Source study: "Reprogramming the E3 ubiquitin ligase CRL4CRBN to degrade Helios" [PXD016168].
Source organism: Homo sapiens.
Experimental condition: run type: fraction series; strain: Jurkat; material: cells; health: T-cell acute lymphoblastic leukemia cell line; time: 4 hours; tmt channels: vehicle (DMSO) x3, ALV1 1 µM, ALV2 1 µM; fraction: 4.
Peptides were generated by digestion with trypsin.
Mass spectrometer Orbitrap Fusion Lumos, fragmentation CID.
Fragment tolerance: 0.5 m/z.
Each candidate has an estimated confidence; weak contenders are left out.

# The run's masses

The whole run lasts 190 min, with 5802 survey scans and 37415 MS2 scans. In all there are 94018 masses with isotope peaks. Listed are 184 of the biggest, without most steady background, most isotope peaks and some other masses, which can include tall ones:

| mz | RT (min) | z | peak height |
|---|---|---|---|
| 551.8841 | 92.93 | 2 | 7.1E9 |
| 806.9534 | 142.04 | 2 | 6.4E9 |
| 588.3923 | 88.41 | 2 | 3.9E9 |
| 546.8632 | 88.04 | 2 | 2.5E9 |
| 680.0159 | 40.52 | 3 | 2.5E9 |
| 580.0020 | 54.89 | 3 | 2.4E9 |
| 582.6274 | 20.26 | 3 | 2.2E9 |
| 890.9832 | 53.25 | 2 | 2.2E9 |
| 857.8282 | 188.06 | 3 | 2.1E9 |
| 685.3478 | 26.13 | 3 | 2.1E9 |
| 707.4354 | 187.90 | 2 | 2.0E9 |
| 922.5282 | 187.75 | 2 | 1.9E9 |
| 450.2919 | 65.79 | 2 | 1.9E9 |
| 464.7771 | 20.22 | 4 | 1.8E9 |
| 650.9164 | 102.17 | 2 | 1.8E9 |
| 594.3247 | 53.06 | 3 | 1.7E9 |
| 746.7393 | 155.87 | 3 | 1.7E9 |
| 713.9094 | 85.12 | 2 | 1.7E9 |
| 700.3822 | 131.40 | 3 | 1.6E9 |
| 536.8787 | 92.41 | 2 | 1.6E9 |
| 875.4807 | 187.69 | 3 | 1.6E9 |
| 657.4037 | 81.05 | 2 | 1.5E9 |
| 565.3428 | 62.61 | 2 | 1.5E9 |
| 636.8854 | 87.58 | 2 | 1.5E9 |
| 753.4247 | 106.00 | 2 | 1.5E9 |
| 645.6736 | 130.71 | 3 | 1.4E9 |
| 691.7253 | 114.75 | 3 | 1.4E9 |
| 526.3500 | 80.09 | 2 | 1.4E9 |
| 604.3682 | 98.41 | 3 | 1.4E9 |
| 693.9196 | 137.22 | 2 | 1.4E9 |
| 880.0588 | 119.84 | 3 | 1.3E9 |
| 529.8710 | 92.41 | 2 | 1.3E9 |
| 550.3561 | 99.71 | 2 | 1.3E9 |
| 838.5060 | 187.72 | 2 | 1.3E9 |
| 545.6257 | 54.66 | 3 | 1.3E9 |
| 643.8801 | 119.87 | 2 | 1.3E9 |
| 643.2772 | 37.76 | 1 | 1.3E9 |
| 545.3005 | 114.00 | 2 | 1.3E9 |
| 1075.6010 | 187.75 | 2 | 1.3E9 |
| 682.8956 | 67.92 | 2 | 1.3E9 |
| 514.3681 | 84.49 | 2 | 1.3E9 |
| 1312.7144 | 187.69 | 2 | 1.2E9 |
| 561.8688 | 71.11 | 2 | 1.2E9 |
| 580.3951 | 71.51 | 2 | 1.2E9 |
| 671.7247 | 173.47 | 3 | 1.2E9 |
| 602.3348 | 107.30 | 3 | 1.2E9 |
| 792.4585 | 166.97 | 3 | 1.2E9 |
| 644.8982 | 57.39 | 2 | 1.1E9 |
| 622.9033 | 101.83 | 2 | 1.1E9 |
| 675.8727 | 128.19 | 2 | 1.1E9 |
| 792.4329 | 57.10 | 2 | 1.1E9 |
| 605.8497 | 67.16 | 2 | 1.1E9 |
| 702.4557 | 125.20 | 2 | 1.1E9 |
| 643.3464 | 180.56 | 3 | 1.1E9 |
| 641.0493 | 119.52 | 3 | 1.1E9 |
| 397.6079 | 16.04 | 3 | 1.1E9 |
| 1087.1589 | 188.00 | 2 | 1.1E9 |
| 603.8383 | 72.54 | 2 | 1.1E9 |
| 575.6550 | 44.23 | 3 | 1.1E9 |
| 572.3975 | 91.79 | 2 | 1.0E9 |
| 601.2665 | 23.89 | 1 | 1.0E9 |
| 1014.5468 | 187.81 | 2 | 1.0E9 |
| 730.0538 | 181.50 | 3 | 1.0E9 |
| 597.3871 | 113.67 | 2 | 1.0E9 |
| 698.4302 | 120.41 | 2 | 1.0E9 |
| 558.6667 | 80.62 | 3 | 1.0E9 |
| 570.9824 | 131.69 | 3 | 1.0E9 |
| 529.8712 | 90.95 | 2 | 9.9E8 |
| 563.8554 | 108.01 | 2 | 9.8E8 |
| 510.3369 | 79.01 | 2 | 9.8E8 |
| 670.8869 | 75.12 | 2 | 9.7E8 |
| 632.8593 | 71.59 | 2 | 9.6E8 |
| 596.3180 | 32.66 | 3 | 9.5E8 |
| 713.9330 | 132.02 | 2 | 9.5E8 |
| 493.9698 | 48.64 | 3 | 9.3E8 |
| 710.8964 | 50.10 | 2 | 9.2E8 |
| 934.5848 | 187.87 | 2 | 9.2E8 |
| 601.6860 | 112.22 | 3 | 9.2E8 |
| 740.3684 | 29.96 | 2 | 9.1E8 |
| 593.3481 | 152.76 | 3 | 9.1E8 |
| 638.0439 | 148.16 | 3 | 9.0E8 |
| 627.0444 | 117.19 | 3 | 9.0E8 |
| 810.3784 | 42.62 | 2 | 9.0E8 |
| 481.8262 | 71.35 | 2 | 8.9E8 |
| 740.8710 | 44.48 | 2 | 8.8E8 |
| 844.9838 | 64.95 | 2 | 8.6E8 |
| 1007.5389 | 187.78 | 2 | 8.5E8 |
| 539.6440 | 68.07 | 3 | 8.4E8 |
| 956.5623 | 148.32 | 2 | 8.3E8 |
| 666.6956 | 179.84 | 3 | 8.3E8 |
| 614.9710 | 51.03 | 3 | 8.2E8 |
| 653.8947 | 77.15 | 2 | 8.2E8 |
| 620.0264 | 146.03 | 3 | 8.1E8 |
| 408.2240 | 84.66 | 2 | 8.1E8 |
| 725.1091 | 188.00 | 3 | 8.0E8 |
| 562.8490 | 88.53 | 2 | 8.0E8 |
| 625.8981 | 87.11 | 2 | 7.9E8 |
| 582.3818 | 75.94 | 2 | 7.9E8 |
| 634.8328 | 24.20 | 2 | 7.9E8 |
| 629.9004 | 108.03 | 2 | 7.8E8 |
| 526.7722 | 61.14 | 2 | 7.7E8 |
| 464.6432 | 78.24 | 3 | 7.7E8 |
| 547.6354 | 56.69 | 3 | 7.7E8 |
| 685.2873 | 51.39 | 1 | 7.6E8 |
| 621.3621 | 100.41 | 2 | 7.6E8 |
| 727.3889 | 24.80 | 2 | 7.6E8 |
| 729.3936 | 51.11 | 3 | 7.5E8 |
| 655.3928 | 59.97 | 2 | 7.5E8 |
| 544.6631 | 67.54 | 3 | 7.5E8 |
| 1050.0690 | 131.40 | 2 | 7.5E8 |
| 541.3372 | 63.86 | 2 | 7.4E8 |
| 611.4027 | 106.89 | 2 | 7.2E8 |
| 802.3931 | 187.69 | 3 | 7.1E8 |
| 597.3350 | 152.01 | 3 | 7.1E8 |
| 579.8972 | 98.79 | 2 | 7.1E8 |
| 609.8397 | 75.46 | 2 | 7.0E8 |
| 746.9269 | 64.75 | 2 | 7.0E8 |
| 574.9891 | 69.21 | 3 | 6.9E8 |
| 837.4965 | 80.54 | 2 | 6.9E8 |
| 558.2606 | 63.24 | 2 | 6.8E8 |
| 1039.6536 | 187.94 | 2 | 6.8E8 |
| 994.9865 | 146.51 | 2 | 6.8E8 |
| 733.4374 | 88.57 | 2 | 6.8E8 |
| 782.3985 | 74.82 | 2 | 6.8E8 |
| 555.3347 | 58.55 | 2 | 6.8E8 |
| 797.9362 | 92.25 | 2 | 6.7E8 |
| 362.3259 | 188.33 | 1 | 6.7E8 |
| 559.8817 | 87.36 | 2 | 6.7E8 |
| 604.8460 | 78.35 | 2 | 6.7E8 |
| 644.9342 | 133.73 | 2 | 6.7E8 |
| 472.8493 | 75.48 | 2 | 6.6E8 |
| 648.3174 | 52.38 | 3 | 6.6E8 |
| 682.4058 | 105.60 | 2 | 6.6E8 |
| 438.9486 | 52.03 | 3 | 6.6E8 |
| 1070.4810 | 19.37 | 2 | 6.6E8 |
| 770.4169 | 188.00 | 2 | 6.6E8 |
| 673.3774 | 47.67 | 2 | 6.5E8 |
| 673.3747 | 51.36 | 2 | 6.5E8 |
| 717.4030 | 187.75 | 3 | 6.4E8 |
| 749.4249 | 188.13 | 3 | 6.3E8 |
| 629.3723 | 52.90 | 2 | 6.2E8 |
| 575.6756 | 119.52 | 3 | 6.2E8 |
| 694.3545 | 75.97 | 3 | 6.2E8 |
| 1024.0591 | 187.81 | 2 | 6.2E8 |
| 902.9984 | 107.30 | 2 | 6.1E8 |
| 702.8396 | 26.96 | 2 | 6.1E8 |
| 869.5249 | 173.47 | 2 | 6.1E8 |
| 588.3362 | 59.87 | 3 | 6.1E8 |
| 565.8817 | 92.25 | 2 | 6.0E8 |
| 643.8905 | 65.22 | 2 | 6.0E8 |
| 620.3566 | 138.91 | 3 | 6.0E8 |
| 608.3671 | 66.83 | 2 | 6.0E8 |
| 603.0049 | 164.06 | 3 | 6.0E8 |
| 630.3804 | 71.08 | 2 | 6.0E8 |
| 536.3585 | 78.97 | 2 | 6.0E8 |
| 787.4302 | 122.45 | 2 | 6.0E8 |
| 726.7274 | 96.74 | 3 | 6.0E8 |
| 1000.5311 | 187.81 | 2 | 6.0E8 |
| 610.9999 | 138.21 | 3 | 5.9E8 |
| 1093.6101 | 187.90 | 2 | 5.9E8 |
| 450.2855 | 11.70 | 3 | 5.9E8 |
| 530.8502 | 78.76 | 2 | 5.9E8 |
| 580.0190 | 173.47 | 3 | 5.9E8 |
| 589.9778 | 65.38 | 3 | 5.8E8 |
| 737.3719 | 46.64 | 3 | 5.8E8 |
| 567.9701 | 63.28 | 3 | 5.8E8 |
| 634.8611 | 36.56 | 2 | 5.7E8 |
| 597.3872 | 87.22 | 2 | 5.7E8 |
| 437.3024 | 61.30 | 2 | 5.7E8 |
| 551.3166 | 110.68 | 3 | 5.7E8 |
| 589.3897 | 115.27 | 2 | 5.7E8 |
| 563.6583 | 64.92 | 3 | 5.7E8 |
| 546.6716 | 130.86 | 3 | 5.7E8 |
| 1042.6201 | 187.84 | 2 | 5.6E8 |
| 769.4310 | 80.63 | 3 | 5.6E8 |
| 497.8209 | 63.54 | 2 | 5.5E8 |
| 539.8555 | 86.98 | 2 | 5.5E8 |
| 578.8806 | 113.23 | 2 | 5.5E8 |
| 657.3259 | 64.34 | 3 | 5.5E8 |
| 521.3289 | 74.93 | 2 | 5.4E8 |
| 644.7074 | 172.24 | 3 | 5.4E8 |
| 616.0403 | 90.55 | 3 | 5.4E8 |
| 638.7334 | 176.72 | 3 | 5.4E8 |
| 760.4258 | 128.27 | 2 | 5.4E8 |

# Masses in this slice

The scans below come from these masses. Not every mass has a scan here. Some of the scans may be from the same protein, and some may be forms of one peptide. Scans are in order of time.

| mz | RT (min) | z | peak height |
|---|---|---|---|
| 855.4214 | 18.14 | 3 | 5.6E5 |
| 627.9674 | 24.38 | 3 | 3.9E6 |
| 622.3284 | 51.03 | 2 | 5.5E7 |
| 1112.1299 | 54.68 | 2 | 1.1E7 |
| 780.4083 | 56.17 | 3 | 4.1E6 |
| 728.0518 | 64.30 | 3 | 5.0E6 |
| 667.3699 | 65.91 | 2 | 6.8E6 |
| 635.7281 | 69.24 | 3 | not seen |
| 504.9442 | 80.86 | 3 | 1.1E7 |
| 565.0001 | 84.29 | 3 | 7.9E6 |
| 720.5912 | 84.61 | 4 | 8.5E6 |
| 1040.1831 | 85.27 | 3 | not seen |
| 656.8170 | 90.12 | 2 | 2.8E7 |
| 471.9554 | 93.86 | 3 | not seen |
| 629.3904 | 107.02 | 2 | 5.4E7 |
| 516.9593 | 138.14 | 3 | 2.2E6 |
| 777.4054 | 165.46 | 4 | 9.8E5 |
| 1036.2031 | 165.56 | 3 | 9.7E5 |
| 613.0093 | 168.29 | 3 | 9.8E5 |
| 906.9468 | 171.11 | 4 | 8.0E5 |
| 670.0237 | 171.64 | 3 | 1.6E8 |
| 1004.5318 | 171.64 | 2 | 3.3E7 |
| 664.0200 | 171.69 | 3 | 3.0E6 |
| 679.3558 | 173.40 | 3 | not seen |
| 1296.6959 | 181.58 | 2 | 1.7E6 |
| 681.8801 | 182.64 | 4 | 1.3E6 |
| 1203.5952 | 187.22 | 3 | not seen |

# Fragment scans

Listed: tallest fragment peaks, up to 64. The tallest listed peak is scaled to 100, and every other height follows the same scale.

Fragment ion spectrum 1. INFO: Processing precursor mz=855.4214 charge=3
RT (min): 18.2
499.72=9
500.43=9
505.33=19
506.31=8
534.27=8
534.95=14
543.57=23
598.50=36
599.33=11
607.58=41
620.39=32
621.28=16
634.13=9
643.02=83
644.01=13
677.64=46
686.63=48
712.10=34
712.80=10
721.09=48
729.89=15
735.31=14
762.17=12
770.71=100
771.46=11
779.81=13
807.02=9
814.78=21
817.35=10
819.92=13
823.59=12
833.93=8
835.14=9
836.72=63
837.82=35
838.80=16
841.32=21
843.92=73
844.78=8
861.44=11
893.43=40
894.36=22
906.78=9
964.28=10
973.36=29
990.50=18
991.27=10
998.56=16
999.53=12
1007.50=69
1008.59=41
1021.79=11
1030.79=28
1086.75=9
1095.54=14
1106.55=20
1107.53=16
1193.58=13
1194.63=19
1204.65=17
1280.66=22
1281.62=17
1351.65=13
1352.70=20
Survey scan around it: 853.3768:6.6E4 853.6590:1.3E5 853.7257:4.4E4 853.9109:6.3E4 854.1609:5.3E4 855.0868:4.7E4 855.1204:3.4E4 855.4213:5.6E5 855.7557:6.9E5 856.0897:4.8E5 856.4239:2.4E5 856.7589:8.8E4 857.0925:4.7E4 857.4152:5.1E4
Candidate: (+229.16)-IETSSNHSQASSVNGTDDEK(+229.16)
Reliability: almost certain
Peak assignments: 505.33 (y(2)), 506.31 (y(2) 13C), 543.57 (b(8)(2+)), 607.58 (b(9)(2+)), 620.39 (y(3)), 621.28 (y(3) 13C), 643.02 (b(10)(2+)), 686.63 (b(11)(2+)), 721.09 (b(12)-18(2+)), 729.89 (b(12)(2+)), 735.31 (y(4)), 836.72 (b(14)(2+)), 861.44 (b(6)), 893.43 (y(6)), 894.36 (y(6) 13C), 990.50 (y(7)-17), 998.56 (b(7)), 999.53 (b(7) 13C), 1007.50 (y(7)), 1008.59 (y(7) 13C), 1030.79 (b(18)(2+)), 1106.55 (y(8)), 1107.53 (y(8) 13C), 1193.58 (y(9)), 1280.66 (y(10)), 1281.62 (y(10) 13C), 1351.65 (y(11))

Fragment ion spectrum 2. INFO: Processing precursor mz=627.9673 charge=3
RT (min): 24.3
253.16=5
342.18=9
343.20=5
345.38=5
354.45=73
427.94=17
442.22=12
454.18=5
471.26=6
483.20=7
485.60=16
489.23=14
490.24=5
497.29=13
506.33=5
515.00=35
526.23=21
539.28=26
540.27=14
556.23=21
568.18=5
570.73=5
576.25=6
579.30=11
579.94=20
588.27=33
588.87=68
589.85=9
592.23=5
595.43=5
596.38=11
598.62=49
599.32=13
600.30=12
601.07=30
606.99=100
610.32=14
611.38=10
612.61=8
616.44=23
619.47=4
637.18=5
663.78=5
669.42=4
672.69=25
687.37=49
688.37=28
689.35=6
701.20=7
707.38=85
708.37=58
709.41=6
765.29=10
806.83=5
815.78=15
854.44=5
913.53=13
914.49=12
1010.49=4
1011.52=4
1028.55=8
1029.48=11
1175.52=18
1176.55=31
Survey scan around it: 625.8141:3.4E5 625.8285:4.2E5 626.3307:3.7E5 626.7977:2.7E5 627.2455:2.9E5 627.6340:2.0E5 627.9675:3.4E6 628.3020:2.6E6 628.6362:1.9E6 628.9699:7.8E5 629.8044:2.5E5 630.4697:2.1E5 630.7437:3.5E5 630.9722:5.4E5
Candidate: unassigned

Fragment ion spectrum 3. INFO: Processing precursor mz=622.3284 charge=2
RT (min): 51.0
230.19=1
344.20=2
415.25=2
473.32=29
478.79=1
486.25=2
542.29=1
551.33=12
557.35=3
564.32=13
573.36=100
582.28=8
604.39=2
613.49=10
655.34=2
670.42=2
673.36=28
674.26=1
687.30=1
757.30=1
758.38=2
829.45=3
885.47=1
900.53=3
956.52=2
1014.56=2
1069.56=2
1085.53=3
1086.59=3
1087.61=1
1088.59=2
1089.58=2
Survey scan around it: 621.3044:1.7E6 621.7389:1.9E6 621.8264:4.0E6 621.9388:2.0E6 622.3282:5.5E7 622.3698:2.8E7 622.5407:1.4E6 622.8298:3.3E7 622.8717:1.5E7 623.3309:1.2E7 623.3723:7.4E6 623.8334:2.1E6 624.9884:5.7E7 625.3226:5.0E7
Candidate: unidentified

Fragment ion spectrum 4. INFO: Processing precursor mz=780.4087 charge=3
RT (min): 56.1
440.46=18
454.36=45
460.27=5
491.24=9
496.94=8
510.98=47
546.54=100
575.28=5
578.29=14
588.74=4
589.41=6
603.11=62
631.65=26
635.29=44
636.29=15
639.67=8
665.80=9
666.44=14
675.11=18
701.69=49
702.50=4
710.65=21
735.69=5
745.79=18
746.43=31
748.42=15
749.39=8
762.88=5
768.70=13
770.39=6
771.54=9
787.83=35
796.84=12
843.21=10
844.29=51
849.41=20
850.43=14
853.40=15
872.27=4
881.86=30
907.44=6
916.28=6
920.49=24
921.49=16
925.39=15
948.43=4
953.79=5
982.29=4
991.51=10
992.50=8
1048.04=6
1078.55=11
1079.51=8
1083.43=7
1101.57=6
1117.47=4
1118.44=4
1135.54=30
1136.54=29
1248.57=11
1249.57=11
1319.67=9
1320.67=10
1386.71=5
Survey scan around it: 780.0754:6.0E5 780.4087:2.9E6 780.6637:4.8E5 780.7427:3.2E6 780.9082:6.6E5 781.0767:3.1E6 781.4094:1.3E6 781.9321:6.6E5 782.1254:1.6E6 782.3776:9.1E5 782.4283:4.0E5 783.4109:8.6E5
Candidate: (+229.16)-GPGQGSGHLAIGSAATLGSGGMAR
Reliability: almost certain
Peak assignments: 454.36 (b(8)(2+)), 491.24 (y(5)), 510.98 (b(9)(2+)), 546.54 (b(10)(2+)), 578.29 (y(6)), 603.11 (b(11)(2+)), 631.65 (b(12)(2+)), 635.29 (y(7)), 636.29 (y(7) 13C), 675.11 (b(13)(2+)), 710.65 (b(14)(2+)), 745.79 (b(15)(2+)), 748.42 (y(8)), 749.39 (y(8) 13C), 770.39 (b(7)), 796.84 (b(16)(2+)), 849.41 (y(9)), 850.43 (y(9) 13C), 853.40 (b(17)(2+)), 881.86 (b(18)(2+)), 907.44 (b(8)), 920.49 (y(10)), 921.49 (y(10) 13C), 925.39 (b(19)(2+)), 953.79 (b(20)(2+)), 982.29 (b(21)(2+)), 991.51 (y(11)), 1078.55 (y(12)), 1079.51 (y(12) 13C), 1135.54 (y(13)), 1248.57 (y(14)), 1319.67 (y(15))

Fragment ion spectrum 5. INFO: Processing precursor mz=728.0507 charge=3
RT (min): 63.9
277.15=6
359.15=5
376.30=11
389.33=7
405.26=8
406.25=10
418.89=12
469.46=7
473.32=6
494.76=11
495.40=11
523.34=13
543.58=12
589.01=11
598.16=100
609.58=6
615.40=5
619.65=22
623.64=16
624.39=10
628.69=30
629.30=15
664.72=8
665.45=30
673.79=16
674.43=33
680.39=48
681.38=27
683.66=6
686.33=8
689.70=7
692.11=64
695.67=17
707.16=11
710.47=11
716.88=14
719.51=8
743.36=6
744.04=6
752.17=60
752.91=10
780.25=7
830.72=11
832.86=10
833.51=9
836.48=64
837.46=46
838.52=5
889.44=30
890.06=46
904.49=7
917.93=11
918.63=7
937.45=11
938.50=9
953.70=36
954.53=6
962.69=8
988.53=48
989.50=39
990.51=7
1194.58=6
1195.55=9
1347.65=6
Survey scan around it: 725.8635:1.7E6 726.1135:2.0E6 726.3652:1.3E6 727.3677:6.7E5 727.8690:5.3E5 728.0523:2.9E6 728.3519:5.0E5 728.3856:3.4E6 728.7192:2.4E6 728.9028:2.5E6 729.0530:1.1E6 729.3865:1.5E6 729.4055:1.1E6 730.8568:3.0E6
Candidate: (+229.16)-HAELPPNPC(+57.02)TPDTFK(+229.16)
Reliability: almost certain
Peak assignments: 359.15 (y(1)-17), 376.30 (y(1)), 389.33 (b(5)(2+)), 418.89 (y(5)(2+)), 469.46 (y(6)(2+)), 494.76 (b(7)(2+)), 523.34 (y(2)), 543.58 (b(8)(2+)), 589.01 (y(8)-18(2+)), 598.16 (y(8)(2+)), 623.64 (b(9)(2+)), 624.39 (y(3)), 673.79 (b(10)(2+)), 680.39 (b(4)), 681.38 (b(4) 13C), 752.17 (y(11)(2+)), 830.72 (b(13)(2+)), 836.48 (y(5)), 937.45 (y(6)), 988.53 (b(7)), 1194.58 (y(8))

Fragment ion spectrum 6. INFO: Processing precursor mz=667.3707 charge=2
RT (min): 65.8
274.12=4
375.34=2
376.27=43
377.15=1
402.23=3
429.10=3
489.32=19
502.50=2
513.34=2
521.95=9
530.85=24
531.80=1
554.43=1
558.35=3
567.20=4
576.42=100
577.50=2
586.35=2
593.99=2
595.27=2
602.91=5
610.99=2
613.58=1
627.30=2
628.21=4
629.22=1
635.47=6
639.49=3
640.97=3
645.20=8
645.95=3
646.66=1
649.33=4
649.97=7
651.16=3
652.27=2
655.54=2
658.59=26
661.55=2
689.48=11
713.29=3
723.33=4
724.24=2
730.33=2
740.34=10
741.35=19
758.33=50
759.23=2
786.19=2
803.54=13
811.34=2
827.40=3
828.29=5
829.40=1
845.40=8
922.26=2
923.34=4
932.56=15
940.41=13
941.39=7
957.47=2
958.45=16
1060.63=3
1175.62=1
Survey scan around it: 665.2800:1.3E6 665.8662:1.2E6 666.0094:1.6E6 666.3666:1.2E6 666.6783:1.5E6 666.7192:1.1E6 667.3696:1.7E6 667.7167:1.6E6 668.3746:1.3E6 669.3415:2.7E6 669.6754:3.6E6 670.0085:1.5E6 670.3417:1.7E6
Candidate: SWQENISLK(+229.16)
Reliability: almost certain
Peak assignments: 274.12 (b(2)), 376.27 (y(1)), 377.15 (y(1) 13C), 489.32 (y(2)), 521.95 (y(7)-18(2+)), 530.85 (y(7)(2+)), 558.35 (y(3)-18), 576.42 (y(3)), 577.50 (y(3) 13C), 627.30 (b(5)-18), 628.21 (b(5)-17), 629.22 (b(5)-17 13C), 645.20 (b(5)), 658.59 (precursor-18(2+)), 689.48 (y(4)), 730.33 (a(6)), 740.34 (b(6)-18), 741.35 (b(6)-17), 758.33 (b(6)), 759.23 (b(6) 13C), 803.54 (y(5)), 827.40 (b(7)-18), 828.29 (b(7)-17), 829.40 (b(7)-17 13C), 845.40 (b(7)), 932.56 (y(6)), 940.41 (b(8)-18), 958.45 (b(8)), 1060.63 (y(7))

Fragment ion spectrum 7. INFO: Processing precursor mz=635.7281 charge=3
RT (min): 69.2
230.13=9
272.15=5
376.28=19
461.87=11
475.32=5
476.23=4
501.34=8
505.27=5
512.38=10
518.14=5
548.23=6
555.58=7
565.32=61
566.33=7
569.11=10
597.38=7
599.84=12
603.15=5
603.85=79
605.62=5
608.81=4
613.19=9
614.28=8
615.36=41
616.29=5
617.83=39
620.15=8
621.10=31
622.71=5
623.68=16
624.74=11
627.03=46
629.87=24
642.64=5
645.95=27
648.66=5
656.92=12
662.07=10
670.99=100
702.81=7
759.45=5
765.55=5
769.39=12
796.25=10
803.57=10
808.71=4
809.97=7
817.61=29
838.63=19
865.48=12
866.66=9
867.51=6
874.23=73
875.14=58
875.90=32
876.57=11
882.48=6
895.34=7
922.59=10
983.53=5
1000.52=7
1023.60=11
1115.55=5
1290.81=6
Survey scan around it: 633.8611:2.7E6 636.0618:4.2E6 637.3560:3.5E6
Candidate: (+229.16)-GTLNPGLTK(+229.16)PPVPR
Reliability: almost certain
Peak assignments: 272.15 (y(2)), 461.87 (y(6)(2+)), 501.34 (b(3)), 512.38 (y(7)(2+)), 548.23 (y(5)-17), 565.32 (y(5)), 566.33 (y(5) 13C), 569.11 (y(8)(2+)), 615.36 (b(4)), 616.29 (b(4) 13C), 629.87 (precursor-18(3+)), 645.95 (y(10)(2+)), 662.07 (b(9)-18(2+)), 670.99 (b(9)(2+)), 702.81 (y(11)(2+)), 769.39 (b(6)), 809.97 (y(13)(2+)), 817.61 (b(12)(2+)), 882.48 (b(7)), 922.59 (y(6)), 983.53 (b(8)), 1023.60 (y(7)), 1290.81 (y(10))

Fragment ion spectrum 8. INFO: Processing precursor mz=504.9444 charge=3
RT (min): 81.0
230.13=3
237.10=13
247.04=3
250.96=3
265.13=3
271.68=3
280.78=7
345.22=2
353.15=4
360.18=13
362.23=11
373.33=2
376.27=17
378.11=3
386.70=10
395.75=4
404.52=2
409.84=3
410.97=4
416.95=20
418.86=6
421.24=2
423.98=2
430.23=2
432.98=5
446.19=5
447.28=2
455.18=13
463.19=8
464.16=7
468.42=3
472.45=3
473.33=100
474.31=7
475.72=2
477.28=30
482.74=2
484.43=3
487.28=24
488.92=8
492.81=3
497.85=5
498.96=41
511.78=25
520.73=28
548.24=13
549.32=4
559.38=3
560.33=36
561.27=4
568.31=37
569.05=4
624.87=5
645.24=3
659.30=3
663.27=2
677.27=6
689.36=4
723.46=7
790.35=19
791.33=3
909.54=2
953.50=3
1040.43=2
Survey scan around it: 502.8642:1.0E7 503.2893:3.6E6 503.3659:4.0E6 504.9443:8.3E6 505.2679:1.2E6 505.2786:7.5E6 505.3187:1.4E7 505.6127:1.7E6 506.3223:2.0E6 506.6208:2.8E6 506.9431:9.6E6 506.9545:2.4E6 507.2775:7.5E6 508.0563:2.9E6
Candidate: (+229.16)-GVSSSFDMPK(+229.16)
Reliability: more likely than not
Peak assignments: 237.10 (y(2)(2+) or b(3)(2+)), 360.18 (y(4)(2+)), 376.27 (y(1)), 473.33 (y(2) or b(3)), 477.28 (y(6)(2+)), 498.96 (precursor-18(3+)), 511.78 (b(8)-18(2+) or y(7)-18(2+)), 520.73 (y(7)(2+) or b(8)(2+)), 560.33 (b(4)), 561.27 (b(4) 13C), 909.54 (b(7)), 953.50 (y(6))

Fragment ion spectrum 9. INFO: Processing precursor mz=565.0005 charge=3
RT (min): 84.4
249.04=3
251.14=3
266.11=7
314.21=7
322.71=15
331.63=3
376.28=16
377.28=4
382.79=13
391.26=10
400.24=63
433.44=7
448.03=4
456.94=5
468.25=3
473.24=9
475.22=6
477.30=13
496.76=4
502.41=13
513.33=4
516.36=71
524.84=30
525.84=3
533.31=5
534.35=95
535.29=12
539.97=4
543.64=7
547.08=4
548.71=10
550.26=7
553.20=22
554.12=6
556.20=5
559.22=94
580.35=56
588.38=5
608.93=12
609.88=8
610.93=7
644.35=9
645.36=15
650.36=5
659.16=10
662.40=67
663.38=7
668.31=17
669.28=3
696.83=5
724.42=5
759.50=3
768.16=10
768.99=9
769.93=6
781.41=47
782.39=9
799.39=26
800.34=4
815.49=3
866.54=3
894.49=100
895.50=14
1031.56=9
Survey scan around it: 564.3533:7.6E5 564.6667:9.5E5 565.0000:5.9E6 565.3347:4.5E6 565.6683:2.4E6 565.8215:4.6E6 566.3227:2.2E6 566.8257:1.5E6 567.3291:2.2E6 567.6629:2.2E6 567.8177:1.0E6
Candidate: (+229.16)-FYQLIHQGTK(+229.16)
Reliability: almost certain
Peak assignments: 376.28 (y(1)), 391.26 (y(5)-18(2+) or b(4)(2+)), 400.24 (y(5)(2+)), 456.94 (y(6)(2+)), 477.30 (y(2)), 513.33 (y(7)(2+)), 516.36 (b(6)(2+)), 534.35 (y(3)), 535.29 (y(3) 13C), 559.22 (precursor-18(3+)), 580.35 (b(7)(2+)), 608.93 (b(8)(2+)), 644.35 (y(4)-18), 645.36 (y(4)-17), 659.16 (y(9)(2+) or b(9)(2+)), 662.40 (y(4)), 663.38 (y(4) 13C), 668.31 (b(3)), 669.28 (b(3) 13C), 781.41 (b(4)), 782.39 (b(4) 13C), 799.39 (y(5)), 800.34 (y(5) 13C), 894.49 (b(5)), 895.50 (b(5) 13C), 1031.56 (b(6))

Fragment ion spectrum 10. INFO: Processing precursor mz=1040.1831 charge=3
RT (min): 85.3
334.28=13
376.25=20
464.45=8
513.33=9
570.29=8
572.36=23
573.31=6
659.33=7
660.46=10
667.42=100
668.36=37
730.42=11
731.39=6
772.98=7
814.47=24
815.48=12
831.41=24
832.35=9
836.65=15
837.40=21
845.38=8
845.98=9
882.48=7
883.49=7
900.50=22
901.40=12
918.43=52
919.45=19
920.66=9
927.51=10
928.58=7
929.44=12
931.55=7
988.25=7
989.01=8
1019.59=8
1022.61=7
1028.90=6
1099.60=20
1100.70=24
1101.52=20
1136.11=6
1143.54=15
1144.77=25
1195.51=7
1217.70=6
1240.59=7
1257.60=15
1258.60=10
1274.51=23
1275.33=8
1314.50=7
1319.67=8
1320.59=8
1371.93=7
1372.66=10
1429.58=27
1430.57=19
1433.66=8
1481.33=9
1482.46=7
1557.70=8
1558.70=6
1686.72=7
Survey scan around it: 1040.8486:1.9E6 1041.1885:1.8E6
Candidate: (+229.16)-NLDSATSPQNGDQQNGYGDLFPGHK(+229.16)
Reliability: almost certain
Peak assignments: 334.28 (y(4)(2+)), 376.25 (y(1)), 464.45 (y(6)(2+)), 513.33 (y(2)), 570.29 (y(3)), 572.36 (b(3)), 573.31 (b(3) 13C), 659.33 (b(4)), 660.46 (y(10)(2+)), 667.42 (y(4)), 668.36 (y(4) 13C), 730.42 (b(5)), 731.39 (b(5) 13C), 814.47 (y(5)), 815.48 (y(5) 13C), 831.41 (b(6)), 832.35 (b(6) 13C), 836.65 (y(13)-18(2+)), 845.38 (y(13)(2+)), 900.50 (b(15)(2+) or b(7)-18), 918.43 (b(7)), 919.45 (b(7) 13C), 927.51 (y(6)), 928.58 (y(6) 13C), 931.55 (y(15)(2+)), 1099.60 (y(8)), 1143.54 (b(9)), 1144.77 (y(19)(2+)), 1195.51 (y(20)(2+)), 1217.70 (b(21)-18(2+)), 1240.59 (b(10)-17), 1257.60 (b(10)), 1258.60 (b(10) 13C), 1314.50 (b(11)), 1319.67 (y(10)), 1429.58 (b(12)), 1430.57 (b(12) 13C), 1433.66 (y(11)), 1557.70 (b(13)), 1558.70 (b(13) 13C)

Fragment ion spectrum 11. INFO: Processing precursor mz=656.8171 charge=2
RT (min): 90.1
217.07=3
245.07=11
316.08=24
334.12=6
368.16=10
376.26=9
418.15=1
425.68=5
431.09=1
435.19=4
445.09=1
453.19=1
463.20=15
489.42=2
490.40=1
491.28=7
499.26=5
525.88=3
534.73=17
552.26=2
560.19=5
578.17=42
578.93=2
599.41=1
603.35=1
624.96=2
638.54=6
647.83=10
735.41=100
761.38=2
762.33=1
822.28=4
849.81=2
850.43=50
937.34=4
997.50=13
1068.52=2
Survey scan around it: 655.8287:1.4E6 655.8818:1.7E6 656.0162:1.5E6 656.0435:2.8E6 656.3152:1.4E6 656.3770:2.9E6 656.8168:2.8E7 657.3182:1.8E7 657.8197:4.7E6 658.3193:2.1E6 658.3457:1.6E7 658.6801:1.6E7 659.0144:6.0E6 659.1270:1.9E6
Candidate: DEAFDPFDK(+229.16)
Reliability: almost certain
Peak assignments: 217.07 (a(2)), 245.07 (b(2)), 316.08 (b(3)), 368.16 (y(4)(2+)), 376.26 (y(1)), 425.68 (y(5)(2+)), 435.19 (a(4)), 463.20 (b(4)), 491.28 (y(2)), 499.26 (y(6)(2+)), 525.88 (y(7)-18(2+)), 534.73 (y(7)(2+)), 560.19 (b(5)-18), 578.17 (b(5)), 638.54 (y(3)), 647.83 (precursor-18(2+)), 735.41 (y(4)), 822.28 (b(7)), 850.43 (y(5)), 937.34 (b(8)), 997.50 (y(6)), 1068.52 (y(7))

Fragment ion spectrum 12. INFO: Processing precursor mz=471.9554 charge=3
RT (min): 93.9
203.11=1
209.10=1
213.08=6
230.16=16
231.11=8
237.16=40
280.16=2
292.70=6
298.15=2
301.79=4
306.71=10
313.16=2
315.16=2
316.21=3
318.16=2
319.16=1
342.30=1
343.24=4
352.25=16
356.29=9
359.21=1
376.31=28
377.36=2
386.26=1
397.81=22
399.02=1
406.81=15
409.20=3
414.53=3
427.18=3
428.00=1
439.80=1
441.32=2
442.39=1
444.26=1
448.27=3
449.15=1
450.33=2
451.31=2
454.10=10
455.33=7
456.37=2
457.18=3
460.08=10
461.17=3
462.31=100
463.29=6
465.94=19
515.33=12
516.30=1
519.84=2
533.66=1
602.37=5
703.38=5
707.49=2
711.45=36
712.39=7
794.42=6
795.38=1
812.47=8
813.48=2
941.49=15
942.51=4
Candidate: (+229.16)-WVPVTEPK(+229.16)
Reliability: almost certain
Peak assignments: 237.16 (y(2)(2+)), 301.79 (y(3)(2+)), 306.71 (b(3)(2+)), 343.24 (y(4)-18(2+)), 352.25 (y(4)(2+)), 356.29 (b(4)(2+)), 376.31 (y(1)), 377.36 (y(1) 13C), 397.81 (b(5)-18(2+)), 406.81 (b(5)(2+)), 450.33 (y(6)(2+)), 462.31 (b(6)-18(2+)), 465.94 (precursor-18(3+)), 515.33 (b(2)), 516.30 (b(2) 13C), 602.37 (y(3)), 703.38 (y(4)), 711.45 (b(4)), 712.39 (b(4) 13C), 794.42 (b(5)-18), 795.38 (b(5)-18 13C), 812.47 (b(5)), 813.48 (b(5) 13C), 941.49 (b(6)), 942.51 (b(6) 13C)

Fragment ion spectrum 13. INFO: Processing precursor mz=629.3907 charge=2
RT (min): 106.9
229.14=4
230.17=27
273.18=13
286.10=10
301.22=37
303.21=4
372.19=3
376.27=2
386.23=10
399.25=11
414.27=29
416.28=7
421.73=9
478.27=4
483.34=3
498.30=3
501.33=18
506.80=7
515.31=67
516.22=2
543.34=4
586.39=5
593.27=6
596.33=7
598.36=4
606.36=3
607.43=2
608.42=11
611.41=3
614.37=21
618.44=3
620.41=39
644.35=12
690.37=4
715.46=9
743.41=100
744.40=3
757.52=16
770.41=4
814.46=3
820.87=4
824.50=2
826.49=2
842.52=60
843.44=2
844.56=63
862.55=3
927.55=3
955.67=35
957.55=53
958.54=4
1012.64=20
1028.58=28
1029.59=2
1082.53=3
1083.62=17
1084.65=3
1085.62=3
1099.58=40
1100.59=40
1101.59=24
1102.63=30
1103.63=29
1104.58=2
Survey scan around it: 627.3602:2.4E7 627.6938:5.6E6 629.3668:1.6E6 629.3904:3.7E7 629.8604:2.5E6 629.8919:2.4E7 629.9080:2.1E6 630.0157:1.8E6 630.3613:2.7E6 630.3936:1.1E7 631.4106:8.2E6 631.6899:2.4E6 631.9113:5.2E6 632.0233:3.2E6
Candidate: (+229.16)-AISIEVLGAR
Reliability: almost certain
Peak assignments: 229.14 (y(2)-17), 273.18 (a(1)), 286.10 (y(3)-17), 301.22 (b(1)), 303.21 (y(3)), 386.23 (a(2)), 399.25 (y(4)-17), 414.27 (b(2)), 416.28 (y(4)), 483.34 (b(3)-18), 498.30 (y(5)-17), 501.33 (b(3)), 515.31 (y(5)), 516.22 (y(5) 13C), 586.39 (a(4)), 596.33 (b(4)-18), 614.37 (b(4)), 620.41 (precursor-18(2+)), 644.35 (y(6)), 715.46 (a(5)), 743.41 (b(5)), 744.40 (b(5) 13C), 757.52 (y(7)), 824.50 (b(6)-18), 826.49 (y(8)-18), 842.52 (b(6)), 843.44 (b(6) 13C), 844.56 (y(8)), 955.67 (b(7)), 957.55 (y(9)), 958.54 (y(9) 13C), 1012.64 (b(8)), 1083.62 (b(9)), 1084.65 (b(9) 13C)

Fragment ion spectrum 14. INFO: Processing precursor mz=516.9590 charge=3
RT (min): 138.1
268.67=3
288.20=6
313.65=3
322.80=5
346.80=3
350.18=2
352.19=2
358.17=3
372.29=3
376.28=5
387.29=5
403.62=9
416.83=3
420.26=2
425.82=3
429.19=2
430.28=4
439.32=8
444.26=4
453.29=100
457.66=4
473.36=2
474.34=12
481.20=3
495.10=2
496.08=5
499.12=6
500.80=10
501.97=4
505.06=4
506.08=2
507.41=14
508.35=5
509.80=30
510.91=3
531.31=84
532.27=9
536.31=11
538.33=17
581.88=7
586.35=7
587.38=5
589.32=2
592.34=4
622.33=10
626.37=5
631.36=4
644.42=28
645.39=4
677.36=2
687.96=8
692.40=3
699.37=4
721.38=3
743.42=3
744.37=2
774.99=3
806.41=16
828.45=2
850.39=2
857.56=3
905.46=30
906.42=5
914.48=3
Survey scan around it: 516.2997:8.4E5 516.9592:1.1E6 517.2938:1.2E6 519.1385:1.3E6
Candidate: (+229.16)-SISC(+57.02)EVLGSVLR
Reliability: almost certain
Peak assignments: 288.20 (y(2)), 322.80 (y(6)(2+)), 372.29 (y(7)(2+)), 387.29 (y(3)), 403.62 (b(5)(2+)), 430.28 (b(2)), 453.29 (b(6)(2+)), 474.34 (y(4)), 500.80 (b(7)-18(2+)), 509.80 (b(7)(2+)), 531.31 (y(5)), 532.27 (y(5) 13C), 538.33 (b(8)(2+)), 622.33 (b(10)-18(2+)), 631.36 (b(10)(2+)), 644.42 (y(6)), 645.39 (y(6) 13C), 677.36 (b(4)), 743.42 (y(7)), 806.41 (b(5)), 905.46 (b(6)), 906.42 (b(6) 13C)

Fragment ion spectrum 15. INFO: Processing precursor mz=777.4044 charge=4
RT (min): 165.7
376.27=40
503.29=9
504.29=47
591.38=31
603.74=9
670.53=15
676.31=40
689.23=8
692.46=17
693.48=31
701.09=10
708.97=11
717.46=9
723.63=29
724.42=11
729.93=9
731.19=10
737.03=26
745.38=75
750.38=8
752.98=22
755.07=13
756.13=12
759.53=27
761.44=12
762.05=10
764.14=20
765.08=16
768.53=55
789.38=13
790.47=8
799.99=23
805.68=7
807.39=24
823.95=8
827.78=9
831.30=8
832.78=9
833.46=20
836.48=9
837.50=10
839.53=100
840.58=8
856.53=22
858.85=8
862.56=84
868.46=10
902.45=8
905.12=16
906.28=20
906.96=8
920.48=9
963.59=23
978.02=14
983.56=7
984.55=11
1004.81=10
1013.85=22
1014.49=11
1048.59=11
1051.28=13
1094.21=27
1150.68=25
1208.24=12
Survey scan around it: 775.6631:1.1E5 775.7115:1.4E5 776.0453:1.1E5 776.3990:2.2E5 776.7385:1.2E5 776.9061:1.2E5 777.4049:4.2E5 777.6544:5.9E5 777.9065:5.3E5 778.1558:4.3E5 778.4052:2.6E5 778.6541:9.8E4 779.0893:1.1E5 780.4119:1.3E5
Candidate: (+229.16)-SAPSPASEIHPLTFFNTC(+57.02)LDTSQK(+229.16)
Reliability: almost certain
Peak assignments: 376.27 (y(1)), 504.29 (y(2)), 591.38 (y(3)), 692.46 (y(4)), 708.97 (b(12)(2+)), 750.38 (b(13)-18(2+)), 759.53 (b(13)(2+)), 789.38 (y(5)-18), 807.39 (y(5)), 823.95 (b(14)-18(2+)), 906.96 (b(15)(2+)), 920.48 (y(6)), 963.59 (b(16)(2+)), 1014.49 (b(17)(2+)), 1094.21 (b(18)(2+)), 1150.68 (b(19)(2+)), 1208.24 (b(20)(2+))

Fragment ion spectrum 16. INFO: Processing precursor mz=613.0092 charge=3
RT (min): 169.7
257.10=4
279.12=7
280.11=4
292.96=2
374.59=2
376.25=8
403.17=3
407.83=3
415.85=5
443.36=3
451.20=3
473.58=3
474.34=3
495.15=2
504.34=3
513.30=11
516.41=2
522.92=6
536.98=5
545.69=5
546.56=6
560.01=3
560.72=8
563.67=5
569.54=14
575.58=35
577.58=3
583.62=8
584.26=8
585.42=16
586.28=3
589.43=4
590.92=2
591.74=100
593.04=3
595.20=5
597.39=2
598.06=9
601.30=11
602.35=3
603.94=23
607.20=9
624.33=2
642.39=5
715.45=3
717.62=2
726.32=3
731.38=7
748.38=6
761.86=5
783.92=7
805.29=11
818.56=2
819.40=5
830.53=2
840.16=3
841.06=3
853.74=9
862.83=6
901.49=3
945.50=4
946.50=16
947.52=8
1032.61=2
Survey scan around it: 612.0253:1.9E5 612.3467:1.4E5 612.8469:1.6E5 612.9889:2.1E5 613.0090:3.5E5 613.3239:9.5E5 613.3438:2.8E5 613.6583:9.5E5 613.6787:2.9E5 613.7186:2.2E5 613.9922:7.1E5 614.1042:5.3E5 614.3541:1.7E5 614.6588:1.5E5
Candidate: (+229.16)-M(+15.99)LGALVAMYEHK(+229.16)
Reliability: more likely than not
Other candidates: (+229.16)-MLGALVAM(+15.99)YEHK(+229.16) - less likely
The fragments leave the site open.
Peak assignments, assuming the first: 376.25 (y(1)), 504.34 (y(6)(2+)), 513.30 (y(2)), 598.06 (b(9)(2+)), 601.30 (y(8)-18(2+) or b(4)-17), 607.20 (precursor-18(3+)), 624.33 (y(3)-18), 642.39 (y(3)), 805.29 (y(4)), 830.53 (b(6)), 901.49 (b(7)), 1032.61 (b(8))

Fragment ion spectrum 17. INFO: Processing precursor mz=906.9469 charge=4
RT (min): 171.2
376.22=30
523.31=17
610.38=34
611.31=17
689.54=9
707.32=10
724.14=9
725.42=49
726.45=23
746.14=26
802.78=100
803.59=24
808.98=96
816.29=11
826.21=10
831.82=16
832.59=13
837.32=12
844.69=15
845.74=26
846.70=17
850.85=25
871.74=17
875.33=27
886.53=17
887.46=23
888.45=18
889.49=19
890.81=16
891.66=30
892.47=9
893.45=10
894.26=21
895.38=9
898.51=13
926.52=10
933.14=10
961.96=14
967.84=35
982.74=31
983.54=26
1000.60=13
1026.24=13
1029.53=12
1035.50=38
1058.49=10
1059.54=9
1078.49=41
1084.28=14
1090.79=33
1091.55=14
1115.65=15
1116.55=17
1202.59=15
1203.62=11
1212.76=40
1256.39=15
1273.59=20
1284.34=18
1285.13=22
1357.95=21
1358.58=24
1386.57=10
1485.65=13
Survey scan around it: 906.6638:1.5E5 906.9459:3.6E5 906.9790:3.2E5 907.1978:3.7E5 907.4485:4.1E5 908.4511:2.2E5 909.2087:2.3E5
Candidate: (+229.16)-K(+229.16)ADM(+15.99)VNEDLLSDGTSENESGFWDSFK(+229.16)
Reliability: almost certain
Peak assignments: 376.22 (y(1)), 523.31 (y(2)), 610.38 (y(3)), 611.31 (y(3) 13C), 689.54 (b(8)(2+)), 707.32 (y(4)-18), 725.42 (y(4)), 726.45 (y(4) 13C), 746.14 (b(9)(2+)), 802.78 (b(10)(2+)), 893.45 (y(5)-18), 967.84 (y(15)(2+)), 982.74 (b(14)(2+)), 1026.24 (b(15)(2+)), 1058.49 (y(6)), 1090.79 (b(16)(2+)), 1115.65 (y(7) or b(6)-18), 1202.59 (y(8)), 1203.62 (y(8) 13C), 1284.34 (b(20)(2+)), 1357.95 (b(21)(2+))

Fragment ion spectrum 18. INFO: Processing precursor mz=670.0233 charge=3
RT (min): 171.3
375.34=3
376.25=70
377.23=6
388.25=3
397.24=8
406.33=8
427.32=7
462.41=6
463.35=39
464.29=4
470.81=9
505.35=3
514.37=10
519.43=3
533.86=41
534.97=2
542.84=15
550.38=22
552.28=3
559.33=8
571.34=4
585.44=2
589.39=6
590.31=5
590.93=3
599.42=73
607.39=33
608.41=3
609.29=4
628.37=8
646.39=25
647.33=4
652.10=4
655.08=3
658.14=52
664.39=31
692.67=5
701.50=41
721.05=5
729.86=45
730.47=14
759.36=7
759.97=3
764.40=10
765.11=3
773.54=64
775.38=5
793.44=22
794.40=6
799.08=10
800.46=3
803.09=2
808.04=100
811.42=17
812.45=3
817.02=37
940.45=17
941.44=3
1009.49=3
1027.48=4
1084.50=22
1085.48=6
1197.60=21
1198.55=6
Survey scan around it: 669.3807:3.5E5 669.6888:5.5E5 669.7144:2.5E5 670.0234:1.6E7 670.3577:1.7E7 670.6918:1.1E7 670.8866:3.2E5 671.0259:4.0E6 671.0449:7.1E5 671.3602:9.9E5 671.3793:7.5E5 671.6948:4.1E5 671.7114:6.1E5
Candidate: (+229.16)-NSQSFFSGLFGGSSK(+229.16)
Reliability: almost certain
Peak assignments: 376.25 (y(1)), 377.23 (y(1) 13C), 406.33 (y(6)(2+)), 463.35 (y(2)), 464.29 (y(2) 13C), 470.81 (b(6)(2+)), 514.37 (b(7)(2+)), 533.86 (b(8)-18(2+)), 542.84 (b(8)(2+)), 550.38 (y(3)), 559.33 (b(3)), 589.39 (y(4)-18), 599.42 (b(9)(2+)), 607.39 (y(4)), 628.37 (b(4)-18), 646.39 (b(4)), 664.39 (y(5)), 701.50 (b(11)(2+)), 729.86 (b(12)(2+)), 764.40 (b(13)-18(2+)), 773.54 (b(13)(2+)), 775.38 (b(5)-18), 793.44 (b(5)), 808.04 (b(14)-18(2+)), 811.42 (y(6)), 812.45 (y(6) 13C), 817.02 (b(14)(2+)), 940.45 (b(6)), 941.44 (b(6) 13C), 1009.49 (b(7)-18), 1027.48 (b(7)), 1084.50 (b(8)), 1085.48 (b(8) 13C), 1197.60 (b(9)), 1198.55 (b(9) 13C)

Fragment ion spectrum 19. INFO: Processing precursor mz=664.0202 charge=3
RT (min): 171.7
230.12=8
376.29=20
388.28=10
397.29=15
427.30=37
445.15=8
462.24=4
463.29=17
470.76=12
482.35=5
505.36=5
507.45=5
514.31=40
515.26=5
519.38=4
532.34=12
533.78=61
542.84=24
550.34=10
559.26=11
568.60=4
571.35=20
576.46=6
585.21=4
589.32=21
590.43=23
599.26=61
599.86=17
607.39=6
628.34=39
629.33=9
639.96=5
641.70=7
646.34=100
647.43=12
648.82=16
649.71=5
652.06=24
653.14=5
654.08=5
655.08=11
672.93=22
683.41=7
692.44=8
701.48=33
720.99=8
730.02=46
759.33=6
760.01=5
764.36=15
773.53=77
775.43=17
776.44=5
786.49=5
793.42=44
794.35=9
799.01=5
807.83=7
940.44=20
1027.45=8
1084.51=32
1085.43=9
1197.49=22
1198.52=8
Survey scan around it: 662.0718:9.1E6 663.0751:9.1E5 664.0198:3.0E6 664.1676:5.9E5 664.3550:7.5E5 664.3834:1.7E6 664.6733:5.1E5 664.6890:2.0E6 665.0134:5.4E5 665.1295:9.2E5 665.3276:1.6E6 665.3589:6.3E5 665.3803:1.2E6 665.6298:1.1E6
Candidate: unidentified

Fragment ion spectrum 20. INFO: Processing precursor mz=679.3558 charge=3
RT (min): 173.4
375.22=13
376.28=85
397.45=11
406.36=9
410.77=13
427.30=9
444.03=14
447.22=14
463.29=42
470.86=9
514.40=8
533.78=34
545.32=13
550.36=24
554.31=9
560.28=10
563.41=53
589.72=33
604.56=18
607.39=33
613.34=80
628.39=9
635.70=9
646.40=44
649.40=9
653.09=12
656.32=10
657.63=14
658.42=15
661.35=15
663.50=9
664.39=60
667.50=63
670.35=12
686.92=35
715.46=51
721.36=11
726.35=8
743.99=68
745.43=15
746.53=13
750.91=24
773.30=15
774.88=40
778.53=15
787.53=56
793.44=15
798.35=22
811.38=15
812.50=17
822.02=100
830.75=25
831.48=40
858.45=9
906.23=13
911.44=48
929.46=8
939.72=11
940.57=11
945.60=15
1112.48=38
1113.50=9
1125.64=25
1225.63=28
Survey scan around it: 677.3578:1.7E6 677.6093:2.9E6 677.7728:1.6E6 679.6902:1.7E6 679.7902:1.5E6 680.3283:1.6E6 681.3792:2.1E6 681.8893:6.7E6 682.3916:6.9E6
Relative to scan 18, the neutral mass is about 28.00 Da heavier. Recurring here: that scan's b(6), y(1), y(2), y(3), y(4), y(5), y(6) and y(6)(2+). Shifted by that mass, divided by the ion's charge: scan 18's b(8) to 1112.48, b(9) to 1225.63, b(9)(2+) to 613.34, b(11)(2+) to 715.46, b(12)(2+) to 743.99.
Candidate: (+229.16)-NSQSFFS(+27.99)GLFGGSSK(+229.16)
Reliability: more likely than not
Other candidates: (+229.16)-NSQS(+27.99)FFSGLFGGSSK(+229.16) - less likely; (+229.16)-NS(+27.99)QSFFSGLFGGSSK(+229.16) - less likely
The fragments leave the site open.
Peak assignments, assuming the first: 376.28 (y(1)), 406.36 (y(6)(2+)), 463.29 (y(2)), 550.36 (y(3)), 604.56 (b(9)-18(2+)), 607.39 (y(4)), 613.34 (b(9)(2+)), 628.39 (b(4)-18), 646.40 (b(4)), 664.39 (y(5)), 686.92 (b(10)(2+)), 715.46 (b(11)(2+)), 743.99 (b(12)(2+)), 778.53 (b(13)-18(2+)), 787.53 (b(13)(2+)), 793.44 (b(5)), 811.38 (y(6)), 822.02 (b(14)-18(2+)), 940.57 (b(6)), 1112.48 (b(8)), 1113.50 (b(8) 13C), 1225.63 (b(9))

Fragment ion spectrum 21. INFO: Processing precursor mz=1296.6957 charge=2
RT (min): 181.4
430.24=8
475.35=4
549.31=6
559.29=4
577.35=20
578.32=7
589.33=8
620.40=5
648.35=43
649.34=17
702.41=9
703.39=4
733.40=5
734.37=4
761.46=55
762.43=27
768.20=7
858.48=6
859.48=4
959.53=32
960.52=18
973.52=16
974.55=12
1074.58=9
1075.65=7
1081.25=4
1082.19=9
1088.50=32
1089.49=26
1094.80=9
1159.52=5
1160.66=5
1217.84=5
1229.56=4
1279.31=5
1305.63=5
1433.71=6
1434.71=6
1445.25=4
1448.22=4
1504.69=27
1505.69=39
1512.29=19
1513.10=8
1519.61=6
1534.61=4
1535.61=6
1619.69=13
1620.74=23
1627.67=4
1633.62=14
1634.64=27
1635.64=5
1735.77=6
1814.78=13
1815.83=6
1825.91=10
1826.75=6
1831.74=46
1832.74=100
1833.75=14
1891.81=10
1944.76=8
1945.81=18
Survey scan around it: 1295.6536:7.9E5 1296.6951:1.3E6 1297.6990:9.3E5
Candidate: (+229.16)-VTFALPDDAETEDTGVLNVK(+229.16)
Reliability: almost certain
Peak assignments: 430.24 (b(2)), 475.35 (y(2)), 549.31 (a(3)), 559.29 (b(3)-18), 577.35 (b(3)), 578.32 (b(3) 13C), 589.33 (y(3)), 620.40 (a(4)), 648.35 (b(4)), 649.34 (b(4) 13C), 702.41 (y(4)), 703.39 (y(4) 13C), 733.40 (a(5)), 761.46 (b(5)), 762.43 (b(5) 13C), 959.53 (y(7)), 960.52 (y(7) 13C), 973.52 (b(7)), 974.55 (b(7) 13C), 1074.58 (y(8)), 1075.65 (y(8) 13C), 1082.19 (y(18)(2+)), 1088.50 (b(8)), 1089.49 (b(8) 13C), 1159.52 (b(9)), 1433.71 (y(11)), 1434.71 (y(11) 13C), 1504.69 (y(12)), 1619.69 (y(13)), 1633.62 (b(13)), 1814.78 (y(15)-17), 1815.83 (y(15)-17 13C), 1831.74 (y(15)), 1944.76 (y(16))

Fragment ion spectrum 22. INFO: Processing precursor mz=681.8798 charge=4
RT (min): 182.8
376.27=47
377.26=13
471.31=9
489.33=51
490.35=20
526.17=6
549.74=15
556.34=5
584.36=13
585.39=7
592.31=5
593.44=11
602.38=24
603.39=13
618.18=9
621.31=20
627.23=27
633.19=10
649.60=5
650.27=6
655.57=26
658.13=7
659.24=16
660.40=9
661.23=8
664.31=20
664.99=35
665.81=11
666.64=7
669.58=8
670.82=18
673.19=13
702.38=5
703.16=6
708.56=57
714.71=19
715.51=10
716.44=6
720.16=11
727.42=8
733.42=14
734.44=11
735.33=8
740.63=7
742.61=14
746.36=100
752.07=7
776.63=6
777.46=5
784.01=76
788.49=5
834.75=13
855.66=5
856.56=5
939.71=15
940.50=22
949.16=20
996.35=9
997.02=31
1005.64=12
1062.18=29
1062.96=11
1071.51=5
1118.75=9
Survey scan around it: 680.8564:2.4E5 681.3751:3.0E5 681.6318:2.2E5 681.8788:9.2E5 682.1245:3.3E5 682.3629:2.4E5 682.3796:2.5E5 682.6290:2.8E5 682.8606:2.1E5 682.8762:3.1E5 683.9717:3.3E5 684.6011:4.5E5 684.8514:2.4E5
Candidate: not identified

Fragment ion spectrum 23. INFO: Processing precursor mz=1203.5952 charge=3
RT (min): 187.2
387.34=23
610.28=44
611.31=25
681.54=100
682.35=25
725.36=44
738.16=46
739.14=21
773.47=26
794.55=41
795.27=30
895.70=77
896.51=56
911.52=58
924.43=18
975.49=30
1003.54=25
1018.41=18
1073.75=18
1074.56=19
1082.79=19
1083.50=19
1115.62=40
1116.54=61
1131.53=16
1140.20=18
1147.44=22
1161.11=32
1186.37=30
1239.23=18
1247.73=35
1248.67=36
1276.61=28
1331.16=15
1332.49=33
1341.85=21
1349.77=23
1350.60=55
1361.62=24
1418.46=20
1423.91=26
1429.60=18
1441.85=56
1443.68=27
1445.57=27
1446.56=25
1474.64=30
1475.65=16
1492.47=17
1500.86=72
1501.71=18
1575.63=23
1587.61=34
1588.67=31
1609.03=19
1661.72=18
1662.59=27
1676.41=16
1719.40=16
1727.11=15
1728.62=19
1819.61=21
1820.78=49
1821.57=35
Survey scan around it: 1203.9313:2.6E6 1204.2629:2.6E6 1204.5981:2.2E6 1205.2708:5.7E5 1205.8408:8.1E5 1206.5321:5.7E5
Relative to scan 17, this peptide measures about 15.99 Da lighter. Shared peaks include scan 17's y(3) and y(4). Shifted by that mass, divided by the ion's charge: that scan's b(8)(2+) to 681.54, b(9)(2+) to 738.16, b(10)(2+) to 794.55, b(15)(2+) to 1018.41, b(16)(2+) to 1082.79.
Candidate: (+229.16)-K(+229.16)ADMVNEDLLSDGTSENESGFWDSFK(+229.16)
Reliability: almost certain
Peak assignments: 387.34 (b(3)(2+)), 610.28 (y(3)), 681.54 (b(8)(2+)), 725.36 (y(4)), 738.16 (b(9)(2+)), 773.47 (b(3)), 794.55 (b(10)(2+)), 895.70 (b(12)(2+)), 911.52 (y(5)), 924.43 (b(13)(2+)), 975.49 (a(5)), 1003.54 (b(5)), 1018.41 (b(15)(2+)), 1073.75 (b(16)-18(2+)), 1082.79 (b(16)(2+)), 1115.62 (y(7)), 1247.73 (b(19)(2+)), 1276.61 (b(20)(2+)), 1349.77 (b(21)(2+)), 1361.62 (b(8)), 1418.46 (y(23)(2+)), 1445.57 (y(10)), 1446.56 (y(10) 13C), 1474.64 (b(9)), 1475.65 (b(9) 13C), 1587.61 (b(10)), 1588.67 (b(10) 13C), 1661.72 (y(12)), 1819.61 (y(14))

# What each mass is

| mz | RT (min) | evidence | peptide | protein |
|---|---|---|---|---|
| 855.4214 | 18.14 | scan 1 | (+229.16)-IETSSNHSQASSVNGTDDEK(+229.16) | HOMER2 |
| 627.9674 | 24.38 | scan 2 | no label | - |
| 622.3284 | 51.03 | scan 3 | no label | - |
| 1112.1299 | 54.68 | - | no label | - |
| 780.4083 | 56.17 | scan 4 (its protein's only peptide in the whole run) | (+229.16)-GPGQGSGHLAIGSAATLGSGGMAR | ACAP1 (rests on one peptide) |
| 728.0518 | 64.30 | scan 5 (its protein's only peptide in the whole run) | (+229.16)-HAELPPNPC(+57.02)TPDTFK(+229.16) | CDCA2 (rests on one peptide) |
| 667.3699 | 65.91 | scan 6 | SWQENISLK(+229.16) | IGHMBP2 |
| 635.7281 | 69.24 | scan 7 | (+229.16)-GTLNPGLTK(+229.16)PPVPR | MAML1 |
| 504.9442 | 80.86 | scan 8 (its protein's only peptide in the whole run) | (+229.16)-GVSSSFDMPK(+229.16) (uncertain) | FGD6, if the peptide is right (rests on one peptide) |
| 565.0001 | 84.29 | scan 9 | (+229.16)-FYQLIHQGTK(+229.16) | GPI |
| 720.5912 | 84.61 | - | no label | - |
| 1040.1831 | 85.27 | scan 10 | (+229.16)-NLDSATSPQNGDQQNGYGDLFPGHK(+229.16) | MAML1 |
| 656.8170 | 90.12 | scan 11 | DEAFDPFDK(+229.16) | PLCG1 |
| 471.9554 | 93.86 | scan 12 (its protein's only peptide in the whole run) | (+229.16)-WVPVTEPK(+229.16) | BCL7A (rests on one peptide) |
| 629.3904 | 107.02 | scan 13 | (+229.16)-AISIEVLGAR | PLCG1 |
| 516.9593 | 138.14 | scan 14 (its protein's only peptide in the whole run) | (+229.16)-SISC(+57.02)EVLGSVLR | AKAP11 (rests on one peptide) |
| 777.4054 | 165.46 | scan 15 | (+229.16)-SAPSPASEIHPLTFFNTC(+57.02)LDTSQK(+229.16) | IGHMBP2 |
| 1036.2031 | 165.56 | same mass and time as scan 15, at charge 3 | (+229.16)-SAPSPASEIHPLTFFNTC(+57.02)LDTSQK(+229.16) | IGHMBP2 |
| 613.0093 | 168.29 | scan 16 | (+229.16)-M(+15.99)LGALVAMYEHK(+229.16) (site uncertain) | GPI |
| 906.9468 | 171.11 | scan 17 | (+229.16)-K(+229.16)ADM(+15.99)VNEDLLSDGTSENESGFWDSFK(+229.16) | UGGT1 |
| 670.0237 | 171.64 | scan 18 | (+229.16)-NSQSFFSGLFGGSSK(+229.16) | NAPA |
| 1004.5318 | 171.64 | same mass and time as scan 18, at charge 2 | (+229.16)-NSQSFFSGLFGGSSK(+229.16) | NAPA |
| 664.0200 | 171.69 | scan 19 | no label | - |
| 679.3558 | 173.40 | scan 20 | (+229.16)-NSQSFFS(+27.99)GLFGGSSK(+229.16) (site uncertain) | NAPA |
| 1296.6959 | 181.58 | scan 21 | (+229.16)-VTFALPDDAETEDTGVLNVK(+229.16) | MPHOSPH10 |
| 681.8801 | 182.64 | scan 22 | no label | - |
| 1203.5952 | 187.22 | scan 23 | (+229.16)-K(+229.16)ADMVNEDLLSDGTSENESGFWDSFK(+229.16) | UGGT1 |

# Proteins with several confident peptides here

- Scans 6 and 15: 2 peptides of DNA-binding protein SMUBP-2 (IGHMBP2, P38935). These scans cover residues 30-38 and 174-197 of its 993 residues.
- Scans 7 and 10: 2 peptides of Mastermind-like protein 1 (MAML1, Q92585). These scans cover residues 114-138 and 814-827 of its 1016 residues.
- Scans 9 and 16: 2 peptides of Glucose-6-phosphate isomerase (GPI, P06744). These scans cover residues 391-400 and 486-497 of its 558 residues.
- Scans 11 and 13: 2 peptides of 1-phosphatidylinositol 4,5-bisphosphate phosphodiesterase gamma-1 (PLCG1, P19174). These scans cover residues 1071-1079 and 1089-1098 of its 1290 residues.